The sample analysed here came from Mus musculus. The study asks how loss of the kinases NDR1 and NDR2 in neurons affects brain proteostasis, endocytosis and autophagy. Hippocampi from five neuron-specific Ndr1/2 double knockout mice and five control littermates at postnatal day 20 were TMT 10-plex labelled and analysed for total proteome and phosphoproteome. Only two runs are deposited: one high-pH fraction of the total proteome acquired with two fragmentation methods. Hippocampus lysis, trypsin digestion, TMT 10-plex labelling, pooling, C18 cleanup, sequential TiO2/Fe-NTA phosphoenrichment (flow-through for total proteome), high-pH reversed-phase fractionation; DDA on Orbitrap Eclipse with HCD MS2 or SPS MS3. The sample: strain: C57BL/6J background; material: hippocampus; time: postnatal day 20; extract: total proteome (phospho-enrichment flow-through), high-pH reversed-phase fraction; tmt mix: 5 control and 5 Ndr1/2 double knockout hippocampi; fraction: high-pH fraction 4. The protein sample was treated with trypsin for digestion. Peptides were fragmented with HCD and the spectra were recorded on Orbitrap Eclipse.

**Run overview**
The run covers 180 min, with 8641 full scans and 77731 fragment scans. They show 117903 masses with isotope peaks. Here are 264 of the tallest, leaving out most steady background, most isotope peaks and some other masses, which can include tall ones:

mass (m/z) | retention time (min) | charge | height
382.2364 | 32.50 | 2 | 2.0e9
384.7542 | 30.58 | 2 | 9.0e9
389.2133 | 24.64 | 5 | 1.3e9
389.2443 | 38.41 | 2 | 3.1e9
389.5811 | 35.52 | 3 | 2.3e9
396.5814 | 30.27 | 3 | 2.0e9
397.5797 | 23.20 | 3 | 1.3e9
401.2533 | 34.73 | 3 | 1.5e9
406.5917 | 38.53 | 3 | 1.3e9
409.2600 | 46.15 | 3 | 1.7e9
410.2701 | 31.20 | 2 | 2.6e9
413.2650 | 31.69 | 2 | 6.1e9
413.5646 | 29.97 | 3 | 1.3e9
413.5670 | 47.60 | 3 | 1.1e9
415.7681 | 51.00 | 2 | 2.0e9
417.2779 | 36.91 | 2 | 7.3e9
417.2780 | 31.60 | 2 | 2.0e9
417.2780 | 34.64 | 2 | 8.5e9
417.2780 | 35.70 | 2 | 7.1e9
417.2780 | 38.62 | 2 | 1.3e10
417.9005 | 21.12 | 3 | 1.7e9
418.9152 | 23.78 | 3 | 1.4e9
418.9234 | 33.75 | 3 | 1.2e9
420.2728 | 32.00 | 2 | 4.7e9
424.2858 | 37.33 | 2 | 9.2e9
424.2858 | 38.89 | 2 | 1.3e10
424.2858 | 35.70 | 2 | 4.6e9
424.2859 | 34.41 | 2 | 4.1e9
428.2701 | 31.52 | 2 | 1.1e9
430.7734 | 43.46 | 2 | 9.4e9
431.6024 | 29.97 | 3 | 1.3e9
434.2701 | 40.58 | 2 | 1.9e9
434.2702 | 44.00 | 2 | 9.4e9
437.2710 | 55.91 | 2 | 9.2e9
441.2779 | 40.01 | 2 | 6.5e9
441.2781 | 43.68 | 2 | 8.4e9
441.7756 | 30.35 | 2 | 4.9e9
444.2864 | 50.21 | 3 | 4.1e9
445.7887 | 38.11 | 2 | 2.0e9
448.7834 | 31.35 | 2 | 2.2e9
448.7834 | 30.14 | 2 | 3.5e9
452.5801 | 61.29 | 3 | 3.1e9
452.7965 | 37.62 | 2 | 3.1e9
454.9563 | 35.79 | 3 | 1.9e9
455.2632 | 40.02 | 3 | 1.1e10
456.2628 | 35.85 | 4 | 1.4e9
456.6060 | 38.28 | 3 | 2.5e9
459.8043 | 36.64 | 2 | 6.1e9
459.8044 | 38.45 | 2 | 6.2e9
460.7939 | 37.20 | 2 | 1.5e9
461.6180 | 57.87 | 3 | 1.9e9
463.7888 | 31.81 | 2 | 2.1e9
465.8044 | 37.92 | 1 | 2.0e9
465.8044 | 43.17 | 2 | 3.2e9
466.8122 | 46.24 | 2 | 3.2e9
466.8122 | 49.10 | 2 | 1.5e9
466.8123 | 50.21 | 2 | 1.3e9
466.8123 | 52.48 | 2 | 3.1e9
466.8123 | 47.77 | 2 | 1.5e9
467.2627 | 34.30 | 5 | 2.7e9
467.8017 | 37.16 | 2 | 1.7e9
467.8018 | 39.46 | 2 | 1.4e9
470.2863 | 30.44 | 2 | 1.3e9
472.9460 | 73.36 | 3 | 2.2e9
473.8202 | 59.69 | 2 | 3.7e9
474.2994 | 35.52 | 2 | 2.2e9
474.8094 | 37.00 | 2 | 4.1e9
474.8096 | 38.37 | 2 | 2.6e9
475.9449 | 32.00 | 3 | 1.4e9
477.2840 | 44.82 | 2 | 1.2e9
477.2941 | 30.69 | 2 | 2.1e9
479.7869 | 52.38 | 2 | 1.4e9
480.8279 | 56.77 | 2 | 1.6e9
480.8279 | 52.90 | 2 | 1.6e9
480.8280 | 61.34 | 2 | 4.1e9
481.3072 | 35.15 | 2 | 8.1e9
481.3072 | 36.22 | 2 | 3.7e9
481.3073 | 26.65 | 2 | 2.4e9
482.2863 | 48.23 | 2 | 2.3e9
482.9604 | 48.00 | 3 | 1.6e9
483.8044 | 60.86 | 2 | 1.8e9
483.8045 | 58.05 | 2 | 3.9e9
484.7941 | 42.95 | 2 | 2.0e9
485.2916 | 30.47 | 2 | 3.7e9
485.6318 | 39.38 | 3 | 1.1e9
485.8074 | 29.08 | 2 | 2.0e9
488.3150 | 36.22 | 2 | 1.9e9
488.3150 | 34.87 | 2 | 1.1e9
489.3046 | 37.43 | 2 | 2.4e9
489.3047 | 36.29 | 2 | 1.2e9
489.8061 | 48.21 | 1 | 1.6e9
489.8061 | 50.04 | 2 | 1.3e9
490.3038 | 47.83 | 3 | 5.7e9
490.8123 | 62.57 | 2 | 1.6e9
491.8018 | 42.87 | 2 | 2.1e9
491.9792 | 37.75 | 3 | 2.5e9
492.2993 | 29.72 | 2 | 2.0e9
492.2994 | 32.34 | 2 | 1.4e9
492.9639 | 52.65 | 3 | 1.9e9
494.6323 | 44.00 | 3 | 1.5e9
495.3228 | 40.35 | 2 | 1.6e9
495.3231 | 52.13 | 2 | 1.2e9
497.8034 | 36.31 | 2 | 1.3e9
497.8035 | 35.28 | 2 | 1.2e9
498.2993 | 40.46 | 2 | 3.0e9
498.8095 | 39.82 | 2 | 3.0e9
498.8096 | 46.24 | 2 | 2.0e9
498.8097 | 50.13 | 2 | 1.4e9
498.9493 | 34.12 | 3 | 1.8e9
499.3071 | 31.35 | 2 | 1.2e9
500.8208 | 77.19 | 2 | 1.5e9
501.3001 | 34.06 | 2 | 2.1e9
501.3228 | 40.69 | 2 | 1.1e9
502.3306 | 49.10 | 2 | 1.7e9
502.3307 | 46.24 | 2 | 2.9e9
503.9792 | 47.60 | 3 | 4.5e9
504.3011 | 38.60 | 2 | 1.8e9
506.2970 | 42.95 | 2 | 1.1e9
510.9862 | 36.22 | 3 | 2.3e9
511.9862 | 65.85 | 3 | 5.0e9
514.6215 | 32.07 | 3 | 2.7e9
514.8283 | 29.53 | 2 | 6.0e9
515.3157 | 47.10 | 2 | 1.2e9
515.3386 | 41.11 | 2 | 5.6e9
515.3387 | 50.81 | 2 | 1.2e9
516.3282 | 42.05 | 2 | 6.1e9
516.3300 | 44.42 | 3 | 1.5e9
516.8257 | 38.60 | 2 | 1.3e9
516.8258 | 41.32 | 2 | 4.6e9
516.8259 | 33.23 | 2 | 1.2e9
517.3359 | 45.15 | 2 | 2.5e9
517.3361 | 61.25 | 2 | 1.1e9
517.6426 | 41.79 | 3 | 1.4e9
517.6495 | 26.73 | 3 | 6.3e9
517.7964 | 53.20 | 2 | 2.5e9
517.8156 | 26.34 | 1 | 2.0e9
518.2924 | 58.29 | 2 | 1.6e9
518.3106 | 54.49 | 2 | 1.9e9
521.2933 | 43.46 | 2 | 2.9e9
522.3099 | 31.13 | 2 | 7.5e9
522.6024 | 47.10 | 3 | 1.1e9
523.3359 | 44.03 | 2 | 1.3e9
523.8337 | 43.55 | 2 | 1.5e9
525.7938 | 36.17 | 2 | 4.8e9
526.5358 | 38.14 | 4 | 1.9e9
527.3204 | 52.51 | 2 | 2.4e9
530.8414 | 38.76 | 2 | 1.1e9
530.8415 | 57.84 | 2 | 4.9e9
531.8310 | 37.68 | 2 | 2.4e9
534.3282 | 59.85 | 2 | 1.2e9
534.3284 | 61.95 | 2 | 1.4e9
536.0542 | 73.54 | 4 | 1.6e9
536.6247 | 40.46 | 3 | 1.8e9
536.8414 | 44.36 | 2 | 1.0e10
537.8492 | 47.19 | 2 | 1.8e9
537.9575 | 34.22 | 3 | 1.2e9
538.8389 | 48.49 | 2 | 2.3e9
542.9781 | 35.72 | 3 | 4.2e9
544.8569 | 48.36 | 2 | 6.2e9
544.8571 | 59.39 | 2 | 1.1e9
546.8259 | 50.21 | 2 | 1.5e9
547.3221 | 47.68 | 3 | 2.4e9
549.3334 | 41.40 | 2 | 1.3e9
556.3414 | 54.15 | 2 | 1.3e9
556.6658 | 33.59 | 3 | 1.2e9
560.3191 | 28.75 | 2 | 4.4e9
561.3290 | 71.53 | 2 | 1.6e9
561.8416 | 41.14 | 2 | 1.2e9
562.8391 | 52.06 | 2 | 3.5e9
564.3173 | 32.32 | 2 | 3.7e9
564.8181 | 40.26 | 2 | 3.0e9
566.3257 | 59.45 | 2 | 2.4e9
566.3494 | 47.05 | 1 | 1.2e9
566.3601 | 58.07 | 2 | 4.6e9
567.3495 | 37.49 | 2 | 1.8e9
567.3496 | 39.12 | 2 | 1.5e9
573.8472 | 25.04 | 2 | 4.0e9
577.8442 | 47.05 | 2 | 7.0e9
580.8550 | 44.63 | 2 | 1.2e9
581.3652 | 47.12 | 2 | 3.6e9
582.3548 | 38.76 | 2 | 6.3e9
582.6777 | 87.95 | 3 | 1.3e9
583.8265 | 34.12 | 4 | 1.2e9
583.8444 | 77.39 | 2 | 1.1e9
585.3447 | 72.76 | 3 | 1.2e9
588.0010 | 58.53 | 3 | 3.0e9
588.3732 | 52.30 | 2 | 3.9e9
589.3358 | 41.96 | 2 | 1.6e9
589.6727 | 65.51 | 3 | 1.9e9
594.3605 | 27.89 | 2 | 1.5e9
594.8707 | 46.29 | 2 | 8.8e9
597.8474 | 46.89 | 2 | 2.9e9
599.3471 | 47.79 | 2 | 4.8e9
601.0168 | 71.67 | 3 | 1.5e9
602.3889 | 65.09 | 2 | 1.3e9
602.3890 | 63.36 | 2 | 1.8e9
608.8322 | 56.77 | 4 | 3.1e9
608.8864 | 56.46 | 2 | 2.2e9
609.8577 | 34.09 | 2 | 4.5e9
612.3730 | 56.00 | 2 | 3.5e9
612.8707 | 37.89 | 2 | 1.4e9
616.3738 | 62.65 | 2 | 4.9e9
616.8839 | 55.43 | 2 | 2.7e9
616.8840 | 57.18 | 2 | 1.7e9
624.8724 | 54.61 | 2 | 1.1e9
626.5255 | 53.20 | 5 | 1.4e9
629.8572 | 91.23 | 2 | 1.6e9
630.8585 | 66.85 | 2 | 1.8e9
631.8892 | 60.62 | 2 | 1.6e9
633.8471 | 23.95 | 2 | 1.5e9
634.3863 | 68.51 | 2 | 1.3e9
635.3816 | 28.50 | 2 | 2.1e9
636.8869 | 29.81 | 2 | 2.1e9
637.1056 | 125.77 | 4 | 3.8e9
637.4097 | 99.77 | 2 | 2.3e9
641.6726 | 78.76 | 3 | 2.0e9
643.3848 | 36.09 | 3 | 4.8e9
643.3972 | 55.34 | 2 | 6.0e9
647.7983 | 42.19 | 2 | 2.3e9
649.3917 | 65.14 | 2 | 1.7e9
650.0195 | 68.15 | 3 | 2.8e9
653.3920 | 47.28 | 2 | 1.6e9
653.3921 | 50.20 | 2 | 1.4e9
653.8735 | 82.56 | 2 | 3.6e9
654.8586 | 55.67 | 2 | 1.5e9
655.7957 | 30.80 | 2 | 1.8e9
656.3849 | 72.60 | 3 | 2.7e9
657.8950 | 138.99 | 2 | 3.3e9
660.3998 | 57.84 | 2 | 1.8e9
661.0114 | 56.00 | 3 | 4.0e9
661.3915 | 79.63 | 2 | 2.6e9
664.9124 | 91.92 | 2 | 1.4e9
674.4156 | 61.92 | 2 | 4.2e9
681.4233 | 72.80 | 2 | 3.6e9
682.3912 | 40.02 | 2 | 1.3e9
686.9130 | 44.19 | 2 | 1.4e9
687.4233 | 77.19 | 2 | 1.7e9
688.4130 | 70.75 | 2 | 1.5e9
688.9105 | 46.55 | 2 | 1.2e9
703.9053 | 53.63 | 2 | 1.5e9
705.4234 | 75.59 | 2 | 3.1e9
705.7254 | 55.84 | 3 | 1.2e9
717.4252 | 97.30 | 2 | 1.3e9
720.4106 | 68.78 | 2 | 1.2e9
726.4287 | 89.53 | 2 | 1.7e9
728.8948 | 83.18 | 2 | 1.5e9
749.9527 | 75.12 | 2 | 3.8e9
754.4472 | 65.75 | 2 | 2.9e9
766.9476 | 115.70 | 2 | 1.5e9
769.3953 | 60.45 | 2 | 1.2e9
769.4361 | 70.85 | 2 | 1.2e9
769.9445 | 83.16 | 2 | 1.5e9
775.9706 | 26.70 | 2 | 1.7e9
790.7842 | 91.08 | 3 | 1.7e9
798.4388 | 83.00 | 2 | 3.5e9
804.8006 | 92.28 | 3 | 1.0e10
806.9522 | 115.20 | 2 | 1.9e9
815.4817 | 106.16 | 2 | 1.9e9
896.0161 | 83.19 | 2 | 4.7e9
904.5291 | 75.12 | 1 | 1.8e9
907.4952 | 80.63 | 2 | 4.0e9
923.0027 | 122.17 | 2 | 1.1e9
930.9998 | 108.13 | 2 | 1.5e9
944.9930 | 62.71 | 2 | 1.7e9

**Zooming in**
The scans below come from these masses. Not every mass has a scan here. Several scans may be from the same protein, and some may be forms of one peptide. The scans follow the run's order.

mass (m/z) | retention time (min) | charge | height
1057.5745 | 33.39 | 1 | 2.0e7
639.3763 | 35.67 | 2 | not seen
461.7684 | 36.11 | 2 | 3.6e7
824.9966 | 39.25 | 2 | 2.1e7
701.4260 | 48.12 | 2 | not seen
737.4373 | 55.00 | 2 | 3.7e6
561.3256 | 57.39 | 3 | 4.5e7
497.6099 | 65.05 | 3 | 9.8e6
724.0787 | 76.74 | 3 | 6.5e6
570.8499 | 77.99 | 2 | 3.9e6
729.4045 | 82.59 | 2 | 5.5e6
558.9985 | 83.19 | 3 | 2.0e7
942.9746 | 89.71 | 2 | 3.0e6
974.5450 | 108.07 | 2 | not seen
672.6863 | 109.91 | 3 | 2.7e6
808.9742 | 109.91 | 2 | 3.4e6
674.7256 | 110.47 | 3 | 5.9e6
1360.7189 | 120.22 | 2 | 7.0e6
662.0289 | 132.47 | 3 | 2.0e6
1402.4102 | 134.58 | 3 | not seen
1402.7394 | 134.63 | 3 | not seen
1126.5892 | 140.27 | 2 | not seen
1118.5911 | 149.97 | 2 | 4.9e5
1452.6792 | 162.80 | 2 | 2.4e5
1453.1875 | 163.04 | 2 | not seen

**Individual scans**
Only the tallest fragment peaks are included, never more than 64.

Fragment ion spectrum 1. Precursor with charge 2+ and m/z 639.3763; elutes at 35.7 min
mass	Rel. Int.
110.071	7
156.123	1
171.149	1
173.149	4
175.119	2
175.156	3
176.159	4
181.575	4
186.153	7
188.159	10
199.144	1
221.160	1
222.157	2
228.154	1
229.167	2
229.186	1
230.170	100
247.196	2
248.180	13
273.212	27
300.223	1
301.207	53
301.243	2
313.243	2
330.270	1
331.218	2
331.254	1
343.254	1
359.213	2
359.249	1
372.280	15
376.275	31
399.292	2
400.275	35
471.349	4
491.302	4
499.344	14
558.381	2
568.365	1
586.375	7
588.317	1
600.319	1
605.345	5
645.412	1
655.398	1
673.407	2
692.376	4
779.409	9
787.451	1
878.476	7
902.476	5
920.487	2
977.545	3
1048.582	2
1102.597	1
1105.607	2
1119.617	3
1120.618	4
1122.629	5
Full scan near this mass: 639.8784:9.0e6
Labelled peaks:
171.149 → int. VV-CO
199.144 → int. VV
230.170 → intact tag
273.212 → a1
301.207 → b1
359.249 → y1-NH3
372.280 → a2
376.275 → y1
400.275 → b2
471.349 → a3
491.302 → y2
499.344 → b3
558.381 → a4
568.365 → b4-H2O
586.375 → b4
588.317 → y3-NH3
605.345 → y3
645.412 → a5
655.398 → b5-H2O
673.407 → b5
692.376 → y4
779.409 → y5
787.451 → b6
878.476 → y6
902.476 → b7
977.545 → y7
Peptide: (+229.16)-AVVSSNDK(+229.16)
Posterior probability: 99%
Could also be: nothing close
From: Receptor-type tyrosine-protein phosphatase epsilon (Ptpre, P49446)

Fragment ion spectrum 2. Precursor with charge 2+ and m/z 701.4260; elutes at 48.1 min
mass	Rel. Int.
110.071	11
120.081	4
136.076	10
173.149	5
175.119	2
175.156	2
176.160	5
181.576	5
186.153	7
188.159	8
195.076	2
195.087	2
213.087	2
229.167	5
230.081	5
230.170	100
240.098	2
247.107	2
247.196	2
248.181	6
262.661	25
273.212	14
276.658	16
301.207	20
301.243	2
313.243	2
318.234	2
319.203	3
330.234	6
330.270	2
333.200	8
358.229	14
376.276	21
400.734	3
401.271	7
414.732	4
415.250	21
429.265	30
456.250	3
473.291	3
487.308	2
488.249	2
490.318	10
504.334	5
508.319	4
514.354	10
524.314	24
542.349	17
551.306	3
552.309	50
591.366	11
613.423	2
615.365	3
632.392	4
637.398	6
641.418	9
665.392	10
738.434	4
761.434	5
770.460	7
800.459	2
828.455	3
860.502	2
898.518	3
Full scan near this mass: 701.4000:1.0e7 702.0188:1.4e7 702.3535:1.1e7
Labelled peaks:
230.170 → intact tag
273.212 → a1
301.207 → b1
376.276 → y1
401.271 → a2
429.265 → b2
487.308 → y2-NH3
504.334 → y2
514.354 → a3
542.349 → b3
613.423 → a4
615.365 → y3-NH3
632.392 → y3
641.418 → b4
761.434 → y4
770.460 → b5
860.502 → y5
898.518 → b6
Peptide: (+229.16)-AQLVEQQK(+229.16)
Posterior probability: 99%
Could also be: nothing close
From: SLIT-ROBO Rho GTPase-activating protein 1 (Srgap1, Q91Z69)
Probably mixed in: (+229.16)-QGHIYM(+15.99)EM(+15.99)NFTNK(+229.16) (3+, m/z 701.68): b2 415.250, y2 490.318, b3 552.309, y3 591.366, b4 665.392, y4 738.434, b5 828.455

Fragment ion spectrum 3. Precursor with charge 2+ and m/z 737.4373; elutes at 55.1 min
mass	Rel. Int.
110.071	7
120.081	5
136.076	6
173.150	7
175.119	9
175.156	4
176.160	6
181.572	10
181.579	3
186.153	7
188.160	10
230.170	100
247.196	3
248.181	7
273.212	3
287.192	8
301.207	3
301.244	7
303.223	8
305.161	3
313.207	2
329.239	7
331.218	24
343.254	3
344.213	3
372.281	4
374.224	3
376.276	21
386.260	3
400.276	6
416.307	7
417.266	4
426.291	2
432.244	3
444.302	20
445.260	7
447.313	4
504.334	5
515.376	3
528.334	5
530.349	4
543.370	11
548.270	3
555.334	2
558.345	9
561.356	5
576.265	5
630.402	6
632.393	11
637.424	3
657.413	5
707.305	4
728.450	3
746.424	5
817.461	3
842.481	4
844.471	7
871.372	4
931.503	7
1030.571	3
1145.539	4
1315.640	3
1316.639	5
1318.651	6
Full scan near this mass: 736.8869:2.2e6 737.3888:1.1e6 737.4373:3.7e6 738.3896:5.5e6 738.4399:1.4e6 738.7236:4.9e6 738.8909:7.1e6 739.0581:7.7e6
Labelled peaks:
230.170 → intact tag
303.223 → a1
331.218 → b1
376.276 → y1
416.307 → a2
426.291 → b2-H2O
444.302 → b2
447.313 → y2
504.334 → y3
515.376 → a3
543.370 → b3
561.356 → y4
630.402 → b4
632.393 → y5
842.481 → b6
844.471 → y7
931.503 → y8
1030.571 → y9
Peptide: (+229.16)-TIVSPDAGGAK(+229.16)
Posterior probability: 99%
Could also be: nothing close
From: Ribose-phosphate pyrophosphokinase 1 (Prps1, Q9D7G0)

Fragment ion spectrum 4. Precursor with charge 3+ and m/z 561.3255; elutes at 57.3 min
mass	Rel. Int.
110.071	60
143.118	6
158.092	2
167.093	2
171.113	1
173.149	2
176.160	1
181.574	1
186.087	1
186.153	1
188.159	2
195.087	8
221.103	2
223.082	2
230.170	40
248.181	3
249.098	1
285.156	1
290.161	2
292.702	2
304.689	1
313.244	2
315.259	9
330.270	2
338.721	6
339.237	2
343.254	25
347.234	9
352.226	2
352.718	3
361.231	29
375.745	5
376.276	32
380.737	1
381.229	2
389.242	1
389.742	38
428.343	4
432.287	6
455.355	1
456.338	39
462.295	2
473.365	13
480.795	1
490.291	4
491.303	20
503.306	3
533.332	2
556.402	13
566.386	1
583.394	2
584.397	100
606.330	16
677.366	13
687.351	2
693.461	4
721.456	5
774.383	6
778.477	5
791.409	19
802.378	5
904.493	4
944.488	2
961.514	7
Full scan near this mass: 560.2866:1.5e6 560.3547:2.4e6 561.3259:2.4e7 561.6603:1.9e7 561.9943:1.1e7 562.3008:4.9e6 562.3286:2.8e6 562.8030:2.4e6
Labelled peaks:
110.071 → imm. H
143.118 → int. GI-CO
158.092 → int. NA-CO
167.093 → int. HG-CO
171.113 → int. GI
186.087 → int. NA
195.087 → int. HG
230.170 → intact tag
285.156 → int. GIN
315.259 → a1
343.254 → b1
352.226 → b4-H2O^2
352.718 → b4-NH3^2
361.231 → b4^2
376.276 → y1
380.737 → b5-H2O^2
381.229 → b5-NH3^2
389.742 → b5^2
428.343 → a2
456.338 → b2
491.303 → y2
503.306 → b7^2
556.402 → a3
566.386 → b3-H2O
584.397 → b3
606.330 → y3
677.366 → y4
693.461 → a4
721.456 → b4
774.383 → y5-NH3
778.477 → b5
791.409 → y5
904.493 → y6
944.488 → y7-NH3
961.514 → y7
Peptide: (+229.16)-LLQHGINADDK(+229.16)
Posterior probability: 99%
Could also be: nothing close
From: Importin-9 (Ipo9, Q91YE6)

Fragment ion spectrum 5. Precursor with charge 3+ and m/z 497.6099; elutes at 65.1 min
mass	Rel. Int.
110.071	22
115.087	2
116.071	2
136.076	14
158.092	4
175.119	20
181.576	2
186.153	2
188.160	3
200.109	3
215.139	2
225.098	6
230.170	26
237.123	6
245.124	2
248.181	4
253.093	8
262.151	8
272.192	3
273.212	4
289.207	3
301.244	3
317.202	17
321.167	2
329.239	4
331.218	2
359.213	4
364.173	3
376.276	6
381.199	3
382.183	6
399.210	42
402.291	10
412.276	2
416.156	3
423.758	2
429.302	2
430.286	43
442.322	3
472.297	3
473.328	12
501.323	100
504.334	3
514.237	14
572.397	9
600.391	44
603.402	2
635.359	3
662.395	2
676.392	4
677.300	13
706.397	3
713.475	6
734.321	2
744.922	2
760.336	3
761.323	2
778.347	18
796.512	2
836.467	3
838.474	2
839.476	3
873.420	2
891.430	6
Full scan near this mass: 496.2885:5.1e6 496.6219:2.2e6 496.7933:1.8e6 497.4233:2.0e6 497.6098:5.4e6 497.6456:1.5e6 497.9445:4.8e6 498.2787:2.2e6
Labelled peaks:
110.071 → imm. H
136.076 → imm. Y
158.092 → y1-NH3
175.119 → y1
200.109 → y3^2
215.139 → int. LT
225.098 → int. HS
230.170 → intact tag
245.124 → y2-NH3
253.093 → int. DH
262.151 → y2
289.207 → a1
317.202 → b1
381.199 → y3-H2O
382.183 → y3-NH3
399.210 → y3
402.291 → a2
412.276 → b2-H2O
416.156 → int. YDH
430.286 → b2
473.328 → a3
501.323 → b3
514.237 → y4
572.397 → a4
600.391 → b4
677.300 → y5
713.475 → b5
760.336 → y6-H2O
761.323 → y6-NH3
778.347 → y6
796.512 → b6-H2O
873.420 → y7-H2O
891.430 → y7
Peptide: (+229.16)-SLAVLTYDHSR
Posterior probability: 99%
Could also be: nothing close
From: Receptor-type tyrosine-protein phosphatase N2 (Ptprn2, P80560)

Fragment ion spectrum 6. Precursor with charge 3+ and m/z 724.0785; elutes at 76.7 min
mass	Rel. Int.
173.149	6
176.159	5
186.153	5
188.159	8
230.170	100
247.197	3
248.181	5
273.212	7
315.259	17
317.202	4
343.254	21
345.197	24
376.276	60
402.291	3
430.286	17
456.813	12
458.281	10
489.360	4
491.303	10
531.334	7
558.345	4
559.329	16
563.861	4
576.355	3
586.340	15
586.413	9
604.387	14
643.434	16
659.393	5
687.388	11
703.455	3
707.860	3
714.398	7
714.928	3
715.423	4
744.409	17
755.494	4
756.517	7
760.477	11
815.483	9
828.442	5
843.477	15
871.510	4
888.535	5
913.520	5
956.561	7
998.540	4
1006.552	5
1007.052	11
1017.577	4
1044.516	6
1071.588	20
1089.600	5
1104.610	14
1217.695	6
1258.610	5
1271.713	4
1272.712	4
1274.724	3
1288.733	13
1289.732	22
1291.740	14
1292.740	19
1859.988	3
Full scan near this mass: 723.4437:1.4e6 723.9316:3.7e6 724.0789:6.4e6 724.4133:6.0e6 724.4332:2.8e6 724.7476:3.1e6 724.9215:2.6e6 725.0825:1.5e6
Labelled peaks:
230.170 → intact tag
317.202 → a1
345.197 → b1
376.276 → y1
430.286 → a2
456.813 → y6^2
458.281 → b2
489.360 → y2
558.345 → a3
563.861 → y8^2
586.340 → b3
586.413 → y3
643.434 → y4
707.860 → b10^2
714.398 → b4
756.517 → y5
828.442 → b5
913.520 → y14^2
1044.516 → b7
1258.610 → b9
Peptide: (+229.16)-DLQQNSEVDRLGPLK(+229.16)
Posterior probability: 99%
Could also be: nothing close
From: Receptor-type tyrosine-protein phosphatase N2 (Ptprn2, P80560)
Probably mixed in: (+229.16)-LSEQGVLDK(+229.16) (2+, m/z 723.93): y2 491.303, b3 559.329, y3 604.387, b4 687.388, y4 703.455, b5 744.409, y5 760.477, b6 843.477, y6 888.535, b7 956.561, y7 1017.577, b8 1071.588, y8 1104.610

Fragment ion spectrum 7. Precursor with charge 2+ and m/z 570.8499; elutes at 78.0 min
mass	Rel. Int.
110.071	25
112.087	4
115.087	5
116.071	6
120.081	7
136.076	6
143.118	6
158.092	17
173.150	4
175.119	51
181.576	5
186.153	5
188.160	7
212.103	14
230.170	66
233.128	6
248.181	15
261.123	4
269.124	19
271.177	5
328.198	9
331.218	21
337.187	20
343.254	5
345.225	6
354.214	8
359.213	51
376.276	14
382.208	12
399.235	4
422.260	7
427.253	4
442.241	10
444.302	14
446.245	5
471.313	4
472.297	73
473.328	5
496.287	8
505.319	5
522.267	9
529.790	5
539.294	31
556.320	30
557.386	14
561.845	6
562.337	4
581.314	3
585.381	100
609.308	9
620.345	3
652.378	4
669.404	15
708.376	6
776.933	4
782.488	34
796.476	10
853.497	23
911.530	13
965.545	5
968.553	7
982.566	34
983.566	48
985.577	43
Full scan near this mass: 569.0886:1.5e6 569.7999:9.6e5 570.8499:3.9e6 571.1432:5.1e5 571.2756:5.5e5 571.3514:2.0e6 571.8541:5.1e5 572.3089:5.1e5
Labelled peaks:
112.087 → imm. R-NH3
158.092 → y1-NH3
175.119 → y1
212.103 → int. PN
230.170 → intact tag
269.124 → int. PNG
271.177 → y2-NH3
328.198 → y3-NH3
331.218 → a1
345.225 → y3
359.213 → b1
382.208 → int. LPNG
442.241 → y4-NH3
444.302 → a2
472.297 → b2
539.294 → y5-NH3
556.320 → y5
557.386 → a3
561.845 → parent-H2O^2
562.337 → parent-NH3^2
585.381 → b3
652.378 → y6-NH3
669.404 → y6
782.488 → y7
796.476 → b5
853.497 → b6
Peptide: (+229.16)-ELLPNGLR
Posterior probability: 99%
Could also be: nothing close
From: Importin-9 (Ipo9, Q91YE6)

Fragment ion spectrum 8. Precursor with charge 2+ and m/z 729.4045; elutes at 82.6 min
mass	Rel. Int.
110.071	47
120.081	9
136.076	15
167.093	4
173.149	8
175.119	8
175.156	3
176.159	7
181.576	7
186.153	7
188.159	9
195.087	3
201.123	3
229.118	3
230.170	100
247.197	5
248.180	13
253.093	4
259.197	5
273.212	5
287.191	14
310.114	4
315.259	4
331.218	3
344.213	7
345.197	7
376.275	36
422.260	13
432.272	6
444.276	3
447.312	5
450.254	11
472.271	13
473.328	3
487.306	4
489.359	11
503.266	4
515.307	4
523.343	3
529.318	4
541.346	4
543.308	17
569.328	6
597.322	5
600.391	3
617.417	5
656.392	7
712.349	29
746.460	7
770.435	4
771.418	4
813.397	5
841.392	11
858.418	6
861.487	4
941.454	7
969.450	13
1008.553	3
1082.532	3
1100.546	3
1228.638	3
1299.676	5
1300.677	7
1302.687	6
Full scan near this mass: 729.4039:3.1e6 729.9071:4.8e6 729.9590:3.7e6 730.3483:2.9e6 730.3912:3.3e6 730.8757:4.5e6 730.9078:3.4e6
Labelled peaks:
120.081 → imm. F
136.076 → imm. Y
230.170 → intact tag
259.197 → a1
287.191 → b1
376.275 → y1
422.260 → a2
450.254 → b2
489.359 → y2
569.328 → a3
597.322 → b3
600.391 → y3-NH3
617.417 → y3
712.349 → b4
746.460 → y4
813.397 → a5
841.392 → b5
861.487 → y5
941.454 → a6
969.450 → b6
1008.553 → y6
1082.532 → b7
Peptide: (+229.16)-GYFDEQLK(+229.16)
Posterior probability: 99%
Could also be: nothing close
From: Large ribosomal subunit protein mL49 (Mrpl49, Q9CQ40)

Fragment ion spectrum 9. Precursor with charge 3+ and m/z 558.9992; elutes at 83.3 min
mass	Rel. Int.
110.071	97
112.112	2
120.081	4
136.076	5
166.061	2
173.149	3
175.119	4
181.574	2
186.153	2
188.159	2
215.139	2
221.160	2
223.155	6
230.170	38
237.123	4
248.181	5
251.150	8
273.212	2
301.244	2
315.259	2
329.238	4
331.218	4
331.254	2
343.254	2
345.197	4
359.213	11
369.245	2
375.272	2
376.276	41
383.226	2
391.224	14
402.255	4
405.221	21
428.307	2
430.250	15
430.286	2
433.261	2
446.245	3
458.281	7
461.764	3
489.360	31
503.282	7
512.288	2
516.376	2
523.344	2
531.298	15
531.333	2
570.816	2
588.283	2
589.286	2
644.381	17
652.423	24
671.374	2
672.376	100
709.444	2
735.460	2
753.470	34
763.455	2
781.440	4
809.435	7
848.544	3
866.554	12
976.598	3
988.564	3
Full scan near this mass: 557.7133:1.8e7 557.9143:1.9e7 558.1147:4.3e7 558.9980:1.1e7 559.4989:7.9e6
Labelled peaks:
110.071 → imm. H
136.076 → imm. Y
215.139 → int. LT
223.155 → int. LH-CO
230.170 → intact tag
251.150 → int. LH
331.218 → a1
359.213 → b1
376.276 → y1
402.255 → a2
405.221 → b5^2
430.250 → b2
461.764 → b6^2
489.360 → y2
503.282 → b7-H2O^2
512.288 → b7^2
531.298 → a3
644.381 → a4
652.423 → y3
672.376 → b4
735.460 → y4-H2O
753.470 → y4
781.440 → a5
809.435 → b5
848.544 → y5-H2O
866.554 → y5
Peptide: (+229.16)-EAELHLTYLK(+229.16)
Posterior probability: 99%
Could also be: nothing close
From: RING finger protein 214 (Rnf214, Q8BFU3)

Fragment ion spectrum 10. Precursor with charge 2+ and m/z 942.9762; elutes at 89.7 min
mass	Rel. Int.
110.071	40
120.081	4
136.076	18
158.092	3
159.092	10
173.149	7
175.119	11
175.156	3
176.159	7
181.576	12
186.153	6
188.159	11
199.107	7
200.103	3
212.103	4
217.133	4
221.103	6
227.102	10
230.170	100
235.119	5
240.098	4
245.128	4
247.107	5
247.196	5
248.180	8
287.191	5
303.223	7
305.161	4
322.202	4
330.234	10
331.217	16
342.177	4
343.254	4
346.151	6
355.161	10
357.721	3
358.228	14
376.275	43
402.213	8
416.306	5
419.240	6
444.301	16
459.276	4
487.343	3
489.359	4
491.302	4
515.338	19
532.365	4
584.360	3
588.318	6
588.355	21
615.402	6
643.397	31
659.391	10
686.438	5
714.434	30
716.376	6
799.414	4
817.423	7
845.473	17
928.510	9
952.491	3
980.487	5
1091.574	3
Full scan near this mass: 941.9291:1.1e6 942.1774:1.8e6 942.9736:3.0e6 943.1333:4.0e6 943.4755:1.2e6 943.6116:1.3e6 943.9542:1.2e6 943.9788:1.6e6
Labelled peaks:
120.081 → imm. F
136.076 → imm. Y
158.092 → y1-NH3
159.092 → imm. W
175.119 → y1
230.170 → intact tag
305.161 → y2-NH3
330.234 → a1
358.228 → b1
402.213 → y3-NH3
419.240 → y3
459.276 → b2
588.318 → b3
716.376 → b4
799.414 → b5-H2O
817.423 → b5
952.491 → a6
980.487 → b6
Peptide: (+229.16)-QTEQTYWQATPFR
Posterior probability: 99%
Could also be: nothing close
From: Thrombospondin-4 (Thbs4, Q9Z1T2) (or a close relative)

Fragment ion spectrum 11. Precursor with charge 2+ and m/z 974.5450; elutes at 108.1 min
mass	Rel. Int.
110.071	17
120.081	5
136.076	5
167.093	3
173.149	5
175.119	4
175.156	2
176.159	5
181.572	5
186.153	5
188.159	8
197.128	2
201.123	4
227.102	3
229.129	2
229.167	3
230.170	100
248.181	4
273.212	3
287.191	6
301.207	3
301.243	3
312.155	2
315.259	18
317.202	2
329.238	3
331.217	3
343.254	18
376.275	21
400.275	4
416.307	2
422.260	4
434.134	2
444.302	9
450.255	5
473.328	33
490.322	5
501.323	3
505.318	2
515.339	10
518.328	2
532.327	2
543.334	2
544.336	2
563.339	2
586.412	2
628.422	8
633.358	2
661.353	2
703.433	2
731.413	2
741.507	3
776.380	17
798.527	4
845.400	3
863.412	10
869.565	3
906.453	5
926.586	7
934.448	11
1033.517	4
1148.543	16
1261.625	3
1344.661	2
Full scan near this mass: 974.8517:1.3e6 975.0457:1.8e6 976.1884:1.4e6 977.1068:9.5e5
Labelled peaks:
230.170 → intact tag
315.259 → a1
343.254 → b1
376.275 → y1
416.307 → a2
434.134 → int. TGC(+57.02)D
444.302 → b2
473.328 → y2
501.323 → b3
586.412 → y3
633.358 → a4
661.353 → b4
776.380 → b5
845.400 → b6-H2O
863.412 → b6
906.453 → a7
934.448 → b7
1033.517 → b8
1148.543 → b9
1261.625 → b10
1344.661 → b11-H2O
Peptide: (+229.16)-ITGC(+57.02)DSAVDLTLPK(+229.16)
Posterior probability: 99%
Could also be: nothing close
From: Sec1 family domain-containing protein 2 (Scfd2, Q8BTY8)

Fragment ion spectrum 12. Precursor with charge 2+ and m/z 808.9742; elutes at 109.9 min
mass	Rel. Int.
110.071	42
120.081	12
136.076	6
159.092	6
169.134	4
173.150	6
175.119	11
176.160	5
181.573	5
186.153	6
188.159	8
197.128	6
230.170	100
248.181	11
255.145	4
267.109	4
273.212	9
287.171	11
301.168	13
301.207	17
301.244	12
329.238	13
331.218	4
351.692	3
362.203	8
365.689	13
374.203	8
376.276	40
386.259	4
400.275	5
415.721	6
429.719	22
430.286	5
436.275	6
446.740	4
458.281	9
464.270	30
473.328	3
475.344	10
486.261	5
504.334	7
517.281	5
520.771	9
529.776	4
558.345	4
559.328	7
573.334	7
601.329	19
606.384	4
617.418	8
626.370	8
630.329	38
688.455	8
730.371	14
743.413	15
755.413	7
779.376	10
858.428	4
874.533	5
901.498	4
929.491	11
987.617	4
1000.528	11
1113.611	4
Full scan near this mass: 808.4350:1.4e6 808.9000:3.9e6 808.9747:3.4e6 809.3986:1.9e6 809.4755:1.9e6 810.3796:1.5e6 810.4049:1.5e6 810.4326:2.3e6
Labelled peaks:
159.092 → imm. W
230.170 → intact tag
301.244 → a1
329.238 → b1
376.276 → y1
430.286 → a2
458.281 → b2
504.334 → y2
617.418 → y3
630.329 → b4
688.455 → y4
743.413 → b5
874.533 → y5
901.498 → a6
929.491 → b6
987.617 → y6
1000.528 → b7
1113.611 → b8
Peptide: (+229.16)-VEGDIWALQK(+229.16)
Posterior probability: 99%
Could also be: nothing close
From: Large ribosomal subunit protein mL49 (Mrpl49, Q9CQ40)

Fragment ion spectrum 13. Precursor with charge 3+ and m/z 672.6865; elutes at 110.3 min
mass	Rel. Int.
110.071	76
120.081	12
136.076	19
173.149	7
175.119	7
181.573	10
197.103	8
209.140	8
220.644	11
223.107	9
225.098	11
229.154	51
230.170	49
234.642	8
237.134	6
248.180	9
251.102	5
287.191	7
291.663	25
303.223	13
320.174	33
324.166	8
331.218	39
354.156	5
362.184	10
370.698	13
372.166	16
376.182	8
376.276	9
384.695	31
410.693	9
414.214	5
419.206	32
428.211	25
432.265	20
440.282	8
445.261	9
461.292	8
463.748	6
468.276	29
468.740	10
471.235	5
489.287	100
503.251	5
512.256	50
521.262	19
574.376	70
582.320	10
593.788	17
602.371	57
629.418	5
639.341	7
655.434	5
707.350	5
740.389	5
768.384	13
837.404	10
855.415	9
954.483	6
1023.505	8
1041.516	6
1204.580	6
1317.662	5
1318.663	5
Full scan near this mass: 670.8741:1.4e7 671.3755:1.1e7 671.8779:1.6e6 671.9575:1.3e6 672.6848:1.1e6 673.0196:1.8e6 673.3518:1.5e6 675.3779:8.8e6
Labelled peaks:
110.071 → imm. H
120.081 → imm. F
136.076 → imm. Y
197.103 → int. SH-CO
209.140 → int. HV-CO
223.107 → int. SY-CO
225.098 → int. SH
229.154 → y2
230.170 → intact tag
234.642 → b2^2
237.134 → int. HV
251.102 → int. SY
291.663 → b3^2
303.223 → a1
320.174 → b4^2
324.166 → int. SHV
331.218 → b1
354.156 → int. FSH-H2O
372.166 → int. FSH
376.182 → b5-NH3^2
384.695 → b5^2
419.206 → b6-H2O^2
428.211 → b6^2
440.282 → a2
468.276 → b2
468.740 → b7-H2O^2
471.235 → int. FSHV
512.256 → b8-H2O^2
521.262 → b8^2
582.320 → b3
593.788 → b9-H2O^2
639.341 → b4
740.389 → a5
768.384 → b5
837.404 → b6-H2O
855.415 → b6
954.483 → b7
1023.505 → b8-H2O
1041.516 → b8
1204.580 → b9
1317.662 → b10
1318.663 → b10+i
Peptide: (+229.16)-THNGESVSYLFSHVPL
Posterior probability: 99%
Could also be: nothing close
From: Ribose-phosphate pyrophosphokinase 1 (Prps1, Q9D7G0) (or a close relative)

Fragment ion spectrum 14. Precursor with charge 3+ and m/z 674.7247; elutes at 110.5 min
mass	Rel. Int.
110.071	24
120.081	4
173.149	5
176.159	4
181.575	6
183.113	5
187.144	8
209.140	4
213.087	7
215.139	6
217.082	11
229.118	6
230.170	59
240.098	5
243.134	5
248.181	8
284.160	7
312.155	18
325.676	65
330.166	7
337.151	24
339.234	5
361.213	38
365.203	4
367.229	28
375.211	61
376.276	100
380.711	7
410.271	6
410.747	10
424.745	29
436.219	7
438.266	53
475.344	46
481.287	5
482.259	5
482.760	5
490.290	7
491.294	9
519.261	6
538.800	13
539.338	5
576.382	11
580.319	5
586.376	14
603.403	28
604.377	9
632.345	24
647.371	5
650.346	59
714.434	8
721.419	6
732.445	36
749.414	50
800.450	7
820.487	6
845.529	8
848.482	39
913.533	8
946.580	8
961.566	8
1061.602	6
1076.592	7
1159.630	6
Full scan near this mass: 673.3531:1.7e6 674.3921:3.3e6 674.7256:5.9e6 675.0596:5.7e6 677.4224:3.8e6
Labelled peaks:
110.071 → imm. H
187.144 → int. TL-CO
213.087 → int. PD
215.139 → int. TL
217.082 → int. DT
229.118 → int. LD
230.170 → intact tag
243.134 → int. LE
312.155 → int. PDV
325.676 → b4^2
330.166 → int. LDT
339.234 → a1
367.229 → b1
375.211 → b5^2
376.276 → y1
410.271 → a2
424.745 → b6^2
438.266 → b2
475.344 → y2
481.287 → b7^2
538.800 → b8^2
580.319 → b9-H2O^2
586.376 → y3-NH3
603.403 → y3
650.346 → b4
714.434 → y4-H2O
721.419 → a5
732.445 → y4
749.414 → b5
820.487 → a6
845.529 → y5
848.482 → b6
946.580 → y6
961.566 → b7
1061.602 → y7
1076.592 → b8
1159.630 → b9-H2O
Peptide: (+229.16)-HAPDVVLDTLEQVK(+229.16)
Posterior probability: 99%
Could also be: nothing close
From: SLIT-ROBO Rho GTPase-activating protein 1 (Srgap1, Q91Z69)

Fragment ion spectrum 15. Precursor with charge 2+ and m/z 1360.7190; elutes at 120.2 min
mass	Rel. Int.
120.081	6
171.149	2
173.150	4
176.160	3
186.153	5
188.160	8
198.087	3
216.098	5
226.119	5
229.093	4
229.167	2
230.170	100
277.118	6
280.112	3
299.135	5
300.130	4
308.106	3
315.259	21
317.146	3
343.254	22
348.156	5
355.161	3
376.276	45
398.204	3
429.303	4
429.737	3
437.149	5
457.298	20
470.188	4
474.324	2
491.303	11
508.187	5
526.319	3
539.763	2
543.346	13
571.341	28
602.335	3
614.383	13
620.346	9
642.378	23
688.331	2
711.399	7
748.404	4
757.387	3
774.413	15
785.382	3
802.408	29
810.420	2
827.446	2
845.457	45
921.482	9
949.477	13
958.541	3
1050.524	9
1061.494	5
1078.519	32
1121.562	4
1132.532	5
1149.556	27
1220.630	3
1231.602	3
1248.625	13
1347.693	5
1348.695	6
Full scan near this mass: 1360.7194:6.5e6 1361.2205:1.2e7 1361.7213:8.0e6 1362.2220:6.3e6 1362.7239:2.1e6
Labelled peaks:
120.081 → imm. F
198.087 → int. TN-H2O
216.098 → int. TN
226.119 → int. PQ
229.093 → int. NN
230.170 → intact tag
277.118 → int. FE
280.112 → int. C(+57.02)F-CO
299.135 → int. TNT-H2O
300.130 → int. NNA
308.106 → int. C(+57.02)F
315.259 → a1
317.146 → int. TNT
343.254 → b1
348.156 → int. FEA
355.161 → int. PQE
376.276 → y1
429.303 → a2
437.149 → int. C(+57.02)FE
457.298 → b2
470.188 → int. PQED
491.303 → y2
508.187 → int. AC(+57.02)FE
543.346 → a3
571.341 → b3
602.335 → y3-H2O
614.383 → a4
620.346 → y3
642.378 → b4
748.404 → y4
774.413 → a5
785.382 → b5-NH3
802.408 → b5
827.446 → y5-H2O
845.457 → y5
921.482 → a6
949.477 → b6
958.541 → y6
1050.524 → a7
1061.494 → b7-NH3
1078.519 → b7
1121.562 → a8
1132.532 → b8-NH3
1149.556 → b8
1220.630 → a9
1231.602 → b9-NH3
1248.625 → b9
1347.693 → b10
1348.695 → b10+i
Peptide: (+229.16)-INNAC(+57.02)FEAVVVTNTIPQEDK(+229.16)
Posterior probability: 99%
Could also be: nothing close
From: Ribose-phosphate pyrophosphokinase 1 (Prps1, Q9D7G0)

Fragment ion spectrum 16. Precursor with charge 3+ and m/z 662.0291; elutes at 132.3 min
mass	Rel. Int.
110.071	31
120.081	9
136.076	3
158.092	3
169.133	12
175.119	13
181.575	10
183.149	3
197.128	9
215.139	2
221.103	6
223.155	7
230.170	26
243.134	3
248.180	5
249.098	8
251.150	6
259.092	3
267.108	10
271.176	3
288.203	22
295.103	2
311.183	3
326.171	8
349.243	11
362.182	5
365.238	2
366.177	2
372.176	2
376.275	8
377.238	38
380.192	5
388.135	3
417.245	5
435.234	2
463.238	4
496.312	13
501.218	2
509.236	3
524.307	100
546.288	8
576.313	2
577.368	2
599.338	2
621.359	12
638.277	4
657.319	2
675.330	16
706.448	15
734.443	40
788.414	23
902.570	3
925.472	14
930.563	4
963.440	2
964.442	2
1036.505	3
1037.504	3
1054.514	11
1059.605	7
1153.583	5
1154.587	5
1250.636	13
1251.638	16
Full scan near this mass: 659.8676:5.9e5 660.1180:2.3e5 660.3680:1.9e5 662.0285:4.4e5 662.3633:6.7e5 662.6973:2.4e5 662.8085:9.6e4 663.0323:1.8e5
Labelled peaks:
110.071 → imm. H
120.081 → imm. F
158.092 → y1-NH3
169.133 → int. PV-CO
175.119 → y1
197.128 → int. PV
215.139 → int. LE-CO
223.155 → int. HL-CO
230.170 → intact tag
243.134 → int. LE
249.098 → int. EH-H2O
251.150 → int. HL
259.092 → int. EE
267.108 → int. EH
271.176 → y2-NH3
288.203 → y2
326.171 → int. PVE
349.243 → a1
362.182 → int. EHL-H2O
366.177 → int. VEH
372.176 → int. LEE
377.238 → b1
380.192 → int. EHL
388.135 → int. EEE
417.245 → y3
463.238 → y7^2
496.312 → a2
501.218 → int. LEEE
509.236 → int. EHLE
524.307 → b2
546.288 → y4
576.313 → int. PVEHL
621.359 → b3
657.319 → y5-H2O
675.330 → y5
706.448 → a4
734.443 → b4
788.414 → y6
902.570 → a6
925.472 → y7
930.563 → b6
1036.505 → y8-H2O
1037.504 → y8-H2O+i
1054.514 → y8
1059.605 → b7
1153.583 → y9
1154.587 → y9+i
1250.636 → y10
1251.638 → y10+i
Peptide: (+229.16)-FFPIPVEHLEEEIR
Posterior probability: 99%
Could also be: nothing close
From: Receptor-type tyrosine-protein phosphatase epsilon (Ptpre, P49446)

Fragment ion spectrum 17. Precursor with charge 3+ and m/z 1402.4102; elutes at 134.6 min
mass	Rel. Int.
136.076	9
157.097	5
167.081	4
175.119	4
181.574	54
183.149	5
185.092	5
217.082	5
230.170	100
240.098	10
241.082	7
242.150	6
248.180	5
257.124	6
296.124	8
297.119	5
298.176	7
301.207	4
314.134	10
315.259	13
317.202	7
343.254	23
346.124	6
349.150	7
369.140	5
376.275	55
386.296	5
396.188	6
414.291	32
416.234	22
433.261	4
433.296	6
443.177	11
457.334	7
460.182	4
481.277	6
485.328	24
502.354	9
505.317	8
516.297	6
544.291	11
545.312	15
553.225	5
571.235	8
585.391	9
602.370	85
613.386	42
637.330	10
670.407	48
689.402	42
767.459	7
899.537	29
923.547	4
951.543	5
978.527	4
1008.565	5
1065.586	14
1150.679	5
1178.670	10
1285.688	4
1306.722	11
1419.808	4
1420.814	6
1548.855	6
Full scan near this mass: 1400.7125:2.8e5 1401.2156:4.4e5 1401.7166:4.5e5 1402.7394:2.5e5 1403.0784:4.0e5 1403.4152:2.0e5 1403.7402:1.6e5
Labelled peaks:
136.076 → imm. Y
157.097 → int. PS-CO
167.081 → int. PS-H2O
185.092 → int. PS
217.082 → int. SE
230.170 → intact tag
242.150 → int. LQ
257.124 → int. QQ
296.124 → int. PSE-H2O
298.176 → int. PLS
314.134 → int. PSE
315.259 → a1
343.254 → b1
346.124 → int. SEE
349.150 → int. QGY
376.275 → y1
386.296 → a2
396.188 → int. PPSGG
414.291 → b2
443.177 → int. PSEE
457.334 → a3
485.328 → b3
505.317 → y2
571.235 → int. PSEEQ
585.391 → a4
602.370 → y3
613.386 → b4
670.407 → b5
689.402 → y4
767.459 → b6
899.537 → y6
923.547 → a8
951.543 → b8
1008.565 → b9
1065.586 → b10
1150.679 → a11
1178.670 → b11
1285.688 → y10
1306.722 → b12
1419.808 → b13
1420.814 → b13+i
1548.855 → b14
Peptide: (+229.16)-LAAQGPPSGGLQLEVQPSEEQQGYILTGNNPLSPEK(+229.16)
Posterior probability: 99%
Could also be: nothing close
From: Receptor-type tyrosine-protein phosphatase N2 (Ptprn2, P80560)

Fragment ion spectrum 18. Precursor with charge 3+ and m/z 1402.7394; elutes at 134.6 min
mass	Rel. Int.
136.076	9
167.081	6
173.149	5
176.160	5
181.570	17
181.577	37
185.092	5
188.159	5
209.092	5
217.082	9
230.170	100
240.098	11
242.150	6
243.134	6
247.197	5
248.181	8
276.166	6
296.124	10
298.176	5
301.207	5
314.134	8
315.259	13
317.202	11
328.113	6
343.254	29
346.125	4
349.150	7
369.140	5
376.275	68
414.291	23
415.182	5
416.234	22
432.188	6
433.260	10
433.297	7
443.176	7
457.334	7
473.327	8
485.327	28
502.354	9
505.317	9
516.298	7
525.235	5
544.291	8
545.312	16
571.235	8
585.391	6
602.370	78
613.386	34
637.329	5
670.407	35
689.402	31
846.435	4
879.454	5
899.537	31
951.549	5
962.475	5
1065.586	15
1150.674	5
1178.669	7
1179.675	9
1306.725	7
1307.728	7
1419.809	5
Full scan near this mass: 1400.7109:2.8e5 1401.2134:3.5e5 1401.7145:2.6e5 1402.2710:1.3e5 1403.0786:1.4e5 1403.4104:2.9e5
Labelled peaks:
136.076 → imm. Y
167.081 → int. PS-H2O
185.092 → int. PS
217.082 → int. SE
230.170 → intact tag
242.150 → int. LQ
243.134 → int. LE
296.124 → int. PSE-H2O
298.176 → int. PLS
314.134 → int. PSE
315.259 → a1
328.113 → int. SEE-H2O
343.254 → b1
346.125 → int. SEE
349.150 → int. QGY
376.275 → y1
414.291 → b2
443.176 → int. PSEE
457.334 → a3
485.327 → b3
505.317 → y2
571.235 → int. PSEEQ
585.391 → a4
602.370 → y3
613.386 → b4
670.407 → b5
689.402 → y4
899.537 → y6
951.549 → b8
1065.586 → b10
1150.674 → a11
1178.669 → b11
1179.675 → b11+i
1306.725 → b12
1307.728 → b12+i
1419.809 → b13
Peptide: (+229.16)-LAAQGPPSGGLQLEVQPSEEQQGYILTGNNPLSPEK(+229.16) at M+1
Posterior probability: 60%
Could also be: (+229.16)-LAAQGPPSGGLQLEVQPSEEQQGYILTGN(+0.98)NPLSPEK(+229.16) (confidence 10%); (+229.16)-LAAQGPPSGGLQLEVQPSEEQQGYILTGNN(+0.98)PLSPEK(+229.16) (confidence 10%)
The extra dalton could be deamidation or an isotope peak.
From: Receptor-type tyrosine-protein phosphatase N2 (Ptprn2, P80560), if the peptide is right

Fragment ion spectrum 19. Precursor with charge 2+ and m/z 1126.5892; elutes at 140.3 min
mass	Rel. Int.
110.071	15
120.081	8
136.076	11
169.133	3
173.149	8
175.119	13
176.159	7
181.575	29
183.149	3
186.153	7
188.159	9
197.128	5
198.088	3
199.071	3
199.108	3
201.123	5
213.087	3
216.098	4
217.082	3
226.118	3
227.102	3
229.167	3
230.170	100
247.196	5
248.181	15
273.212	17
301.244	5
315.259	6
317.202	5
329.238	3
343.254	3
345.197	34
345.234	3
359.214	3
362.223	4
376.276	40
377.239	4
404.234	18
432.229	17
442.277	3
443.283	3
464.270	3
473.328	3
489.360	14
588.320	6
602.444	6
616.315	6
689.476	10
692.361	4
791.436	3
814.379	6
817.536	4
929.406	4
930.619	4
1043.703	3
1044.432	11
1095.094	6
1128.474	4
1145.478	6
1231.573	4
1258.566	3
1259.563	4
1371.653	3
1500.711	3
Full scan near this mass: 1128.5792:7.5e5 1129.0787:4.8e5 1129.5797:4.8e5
Labelled peaks:
230.170 → intact tag
317.202 → a1
345.197 → b1
376.276 → y1
404.234 → a2
432.229 → b2
489.360 → y2
588.320 → a4
602.444 → y3
616.315 → b4
689.476 → y4
814.379 → b6-CH4SO
817.536 → y5
929.406 → b7-CH4SO
930.619 → y6
1043.703 → y7
1044.432 → b8-CH4SO
1145.478 → b9-CH4SO
1258.566 → b10-CH4SO
1259.563 → b10-CH4SO+i
1371.653 → b11-CH4SO
Peptide: (+229.16)-DSPSM(+15.99)DDDTLLQSLLK(+229.16)
Posterior probability: 99%
Could also be: nothing close
From: Receptor-type tyrosine-protein phosphatase N2 (Ptprn2, P80560)

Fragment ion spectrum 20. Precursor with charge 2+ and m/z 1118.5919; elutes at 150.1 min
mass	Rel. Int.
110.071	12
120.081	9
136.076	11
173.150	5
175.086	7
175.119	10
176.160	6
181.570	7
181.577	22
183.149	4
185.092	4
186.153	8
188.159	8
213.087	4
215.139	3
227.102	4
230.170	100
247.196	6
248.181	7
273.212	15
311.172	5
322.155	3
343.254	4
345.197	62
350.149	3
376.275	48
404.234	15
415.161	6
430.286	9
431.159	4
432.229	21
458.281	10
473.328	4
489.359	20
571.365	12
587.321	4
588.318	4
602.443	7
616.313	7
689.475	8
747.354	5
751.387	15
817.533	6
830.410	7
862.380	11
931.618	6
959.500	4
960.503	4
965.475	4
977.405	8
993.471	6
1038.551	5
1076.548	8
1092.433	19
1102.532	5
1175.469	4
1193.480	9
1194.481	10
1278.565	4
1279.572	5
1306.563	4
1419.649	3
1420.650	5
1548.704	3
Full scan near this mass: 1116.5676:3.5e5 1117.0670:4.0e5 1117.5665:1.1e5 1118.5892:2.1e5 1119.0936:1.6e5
Against scan 19, the neutral mass is about 15.99 Da lighter. Shared peaks include that scan's b1, b2, b4, y1, y2, y3, y4 and y5.
Labelled peaks:
230.170 → intact tag
345.197 → b1
376.275 → y1
404.234 → a2
431.159 → int. PSMD
432.229 → b2
489.359 → y2
588.318 → a4
602.443 → y3
616.313 → b4
689.475 → y4
747.354 → b5
817.533 → y5
862.380 → b6
977.405 → b7
1092.433 → b8
1175.469 → b9-H2O
1193.480 → b9
1194.481 → b9+i
1278.565 → a10
1279.572 → a10+i
1306.563 → b10
1419.649 → b11
1420.650 → b11+i
Peptide: (+229.16)-DSPSMDDDTLLQSLLK(+229.16)
Posterior probability: 99%
Could also be: nothing close
From: Receptor-type tyrosine-protein phosphatase N2 (Ptprn2, P80560)

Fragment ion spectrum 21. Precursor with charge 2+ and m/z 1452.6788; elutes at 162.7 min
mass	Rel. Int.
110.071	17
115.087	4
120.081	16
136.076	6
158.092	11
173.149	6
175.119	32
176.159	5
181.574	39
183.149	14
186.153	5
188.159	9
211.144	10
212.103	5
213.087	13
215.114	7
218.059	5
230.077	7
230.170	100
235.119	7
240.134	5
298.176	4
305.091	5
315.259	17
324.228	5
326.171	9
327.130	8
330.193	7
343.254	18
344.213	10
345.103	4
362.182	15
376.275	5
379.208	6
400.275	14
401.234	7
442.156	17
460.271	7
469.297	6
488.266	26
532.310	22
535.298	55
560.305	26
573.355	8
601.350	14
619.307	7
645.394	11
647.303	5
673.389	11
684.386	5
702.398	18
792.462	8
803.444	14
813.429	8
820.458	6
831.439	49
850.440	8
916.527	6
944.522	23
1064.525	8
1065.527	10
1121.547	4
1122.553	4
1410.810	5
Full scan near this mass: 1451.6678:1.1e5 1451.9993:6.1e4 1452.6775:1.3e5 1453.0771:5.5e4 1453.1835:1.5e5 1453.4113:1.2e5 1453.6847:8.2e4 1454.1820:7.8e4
Labelled peaks:
120.081 → imm. F
158.092 → y1-NH3
175.119 → y1
215.114 → y2-NH3
230.170 → intact tag
305.091 → int. C(+57.02)GS
315.259 → a1
343.254 → b1
362.182 → y3-NH3
379.208 → y3
400.275 → b2
532.310 → a3
535.298 → y5
560.305 → b3
645.394 → a4
673.389 → b4
792.462 → a5
820.458 → b5
1064.525 → b7
1065.527 → b7+i
1121.547 → b8
1122.553 → b8+i
Peptide: (+229.16)-LGC(+57.02)LFEDGLC(+57.02)GSLETC(+57.02)VNDGVFGR
Posterior probability: 90%
Could also be: nothing close
From: Receptor-type tyrosine-protein phosphatase N2 (Ptprn2, P80560)

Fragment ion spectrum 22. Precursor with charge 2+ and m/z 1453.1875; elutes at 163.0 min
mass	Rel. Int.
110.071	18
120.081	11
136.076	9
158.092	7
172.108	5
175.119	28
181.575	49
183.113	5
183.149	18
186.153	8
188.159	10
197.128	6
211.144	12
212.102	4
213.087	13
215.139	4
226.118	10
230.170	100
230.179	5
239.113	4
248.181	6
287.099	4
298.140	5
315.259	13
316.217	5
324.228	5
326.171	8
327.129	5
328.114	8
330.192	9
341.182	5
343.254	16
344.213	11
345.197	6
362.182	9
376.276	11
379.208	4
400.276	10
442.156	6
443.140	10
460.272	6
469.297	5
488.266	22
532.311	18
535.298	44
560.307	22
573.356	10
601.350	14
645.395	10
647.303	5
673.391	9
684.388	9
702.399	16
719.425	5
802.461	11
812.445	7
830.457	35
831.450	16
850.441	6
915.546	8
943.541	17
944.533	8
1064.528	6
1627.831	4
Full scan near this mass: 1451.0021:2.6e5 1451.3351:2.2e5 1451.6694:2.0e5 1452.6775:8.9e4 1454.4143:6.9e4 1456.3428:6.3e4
Labelled peaks:
120.081 → imm. F
158.092 → y1-NH3
175.119 → y1
230.170 → intact tag
287.099 → int. NDG
315.259 → a1
343.254 → b1
362.182 → y3-NH3
379.208 → y3
400.276 → b2
532.311 → a3
535.298 → y5
560.307 → b3
645.395 → a4
673.391 → b4
1064.528 → b7
Peptide: (+229.16)-LGC(+57.02)LFEDGLC(+57.02)GSLETC(+57.02)VNDGVFGR at M+1
Posterior probability: 80%
Could also be: nothing close
From: Receptor-type tyrosine-protein phosphatase N2 (Ptprn2, P80560), if the peptide is right

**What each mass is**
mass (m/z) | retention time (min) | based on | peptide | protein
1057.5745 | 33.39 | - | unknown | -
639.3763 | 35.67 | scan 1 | (+229.16)-AVVSSNDK(+229.16) | Ptpre
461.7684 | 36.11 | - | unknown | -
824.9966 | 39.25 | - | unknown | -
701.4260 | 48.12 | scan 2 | (+229.16)-AQLVEQQK(+229.16) | Srgap1
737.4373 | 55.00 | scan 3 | (+229.16)-TIVSPDAGGAK(+229.16) | Prps1
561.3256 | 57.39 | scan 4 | (+229.16)-LLQHGINADDK(+229.16) | Ipo9
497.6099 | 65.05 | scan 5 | (+229.16)-SLAVLTYDHSR | Ptprn2
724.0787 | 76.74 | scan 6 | (+229.16)-DLQQNSEVDRLGPLK(+229.16) | Ptprn2
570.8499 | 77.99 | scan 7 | (+229.16)-ELLPNGLR | Ipo9
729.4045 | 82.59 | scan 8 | (+229.16)-GYFDEQLK(+229.16) | Mrpl49
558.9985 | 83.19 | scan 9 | (+229.16)-EAELHLTYLK(+229.16) | Rnf214
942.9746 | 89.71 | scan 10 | (+229.16)-QTEQTYWQATPFR | Thbs4 (or a close relative)
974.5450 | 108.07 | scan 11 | (+229.16)-ITGC(+57.02)DSAVDLTLPK(+229.16) | Scfd2
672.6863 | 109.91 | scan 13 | (+229.16)-THNGESVSYLFSHVPL | Prps1 (or a close relative)
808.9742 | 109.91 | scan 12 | (+229.16)-VEGDIWALQK(+229.16) | Mrpl49
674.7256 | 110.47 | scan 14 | (+229.16)-HAPDVVLDTLEQVK(+229.16) | Srgap1
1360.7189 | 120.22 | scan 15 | (+229.16)-INNAC(+57.02)FEAVVVTNTIPQEDK(+229.16) | Prps1
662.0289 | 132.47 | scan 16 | (+229.16)-FFPIPVEHLEEEIR | Ptpre
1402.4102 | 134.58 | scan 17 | (+229.16)-LAAQGPPSGGLQLEVQPSEEQQGYILTGNNPLSPEK(+229.16) | Ptprn2
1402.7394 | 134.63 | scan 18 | (+229.16)-LAAQGPPSGGLQLEVQPSEEQQGYILTGNNPLSPEK(+229.16) at M+1 (uncertain) | Ptprn2, if the peptide is right
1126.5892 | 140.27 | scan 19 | (+229.16)-DSPSM(+15.99)DDDTLLQSLLK(+229.16) | Ptprn2
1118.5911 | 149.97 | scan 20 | (+229.16)-DSPSMDDDTLLQSLLK(+229.16) | Ptprn2
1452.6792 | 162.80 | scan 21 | (+229.16)-LGC(+57.02)LFEDGLC(+57.02)GSLETC(+57.02)VNDGVFGR | Ptprn2
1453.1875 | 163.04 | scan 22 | (+229.16)-LGC(+57.02)LFEDGLC(+57.02)GSLETC(+57.02)VNDGVFGR at M+1 (uncertain) | Ptprn2, if the peptide is right

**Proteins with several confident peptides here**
- Scans 1 and 16: 2 peptides of Receptor-type tyrosine-protein phosphatase epsilon (Ptpre, P49446). These scans cover residues 76-83 and 111-124 of its 699 residues.
- Scans 2 and 14: 2 peptides of SLIT-ROBO Rho GTPase-activating protein 1 (Srgap1, Q91Z69). These scans cover residues 26-33 and 961-974 of its 1062 residues.
- Scans 3, 13 and 15: 3 peptides of Ribose-phosphate pyrophosphokinase 1 (Prps1, Q9D7G0). These scans cover residues 166-176, 261-280 and 303-318 of its 318 residues. 1 of the peptides could also come from a close relative.
- Scans 4 and 7: 2 peptides of Importin-9 (Ipo9, Q91YE6). These scans cover residues 111-118 and 866-876 of its 1041 residues.
- Scans 5, 6, 17, 19, 20 and 21: 5 peptides of Receptor-type tyrosine-protein phosphatase N2 (Ptprn2, P80560). These scans cover residues 36-59, 290-320, 476-511 and 762-772 of its 1001 residues. Scans 18 and 22 may belong here too.
- Scans 8 and 12: 2 peptides of Large ribosomal subunit protein mL49 (Mrpl49, Q9CQ40). These scans cover residues 113-122 and 151-158 of its 166 residues.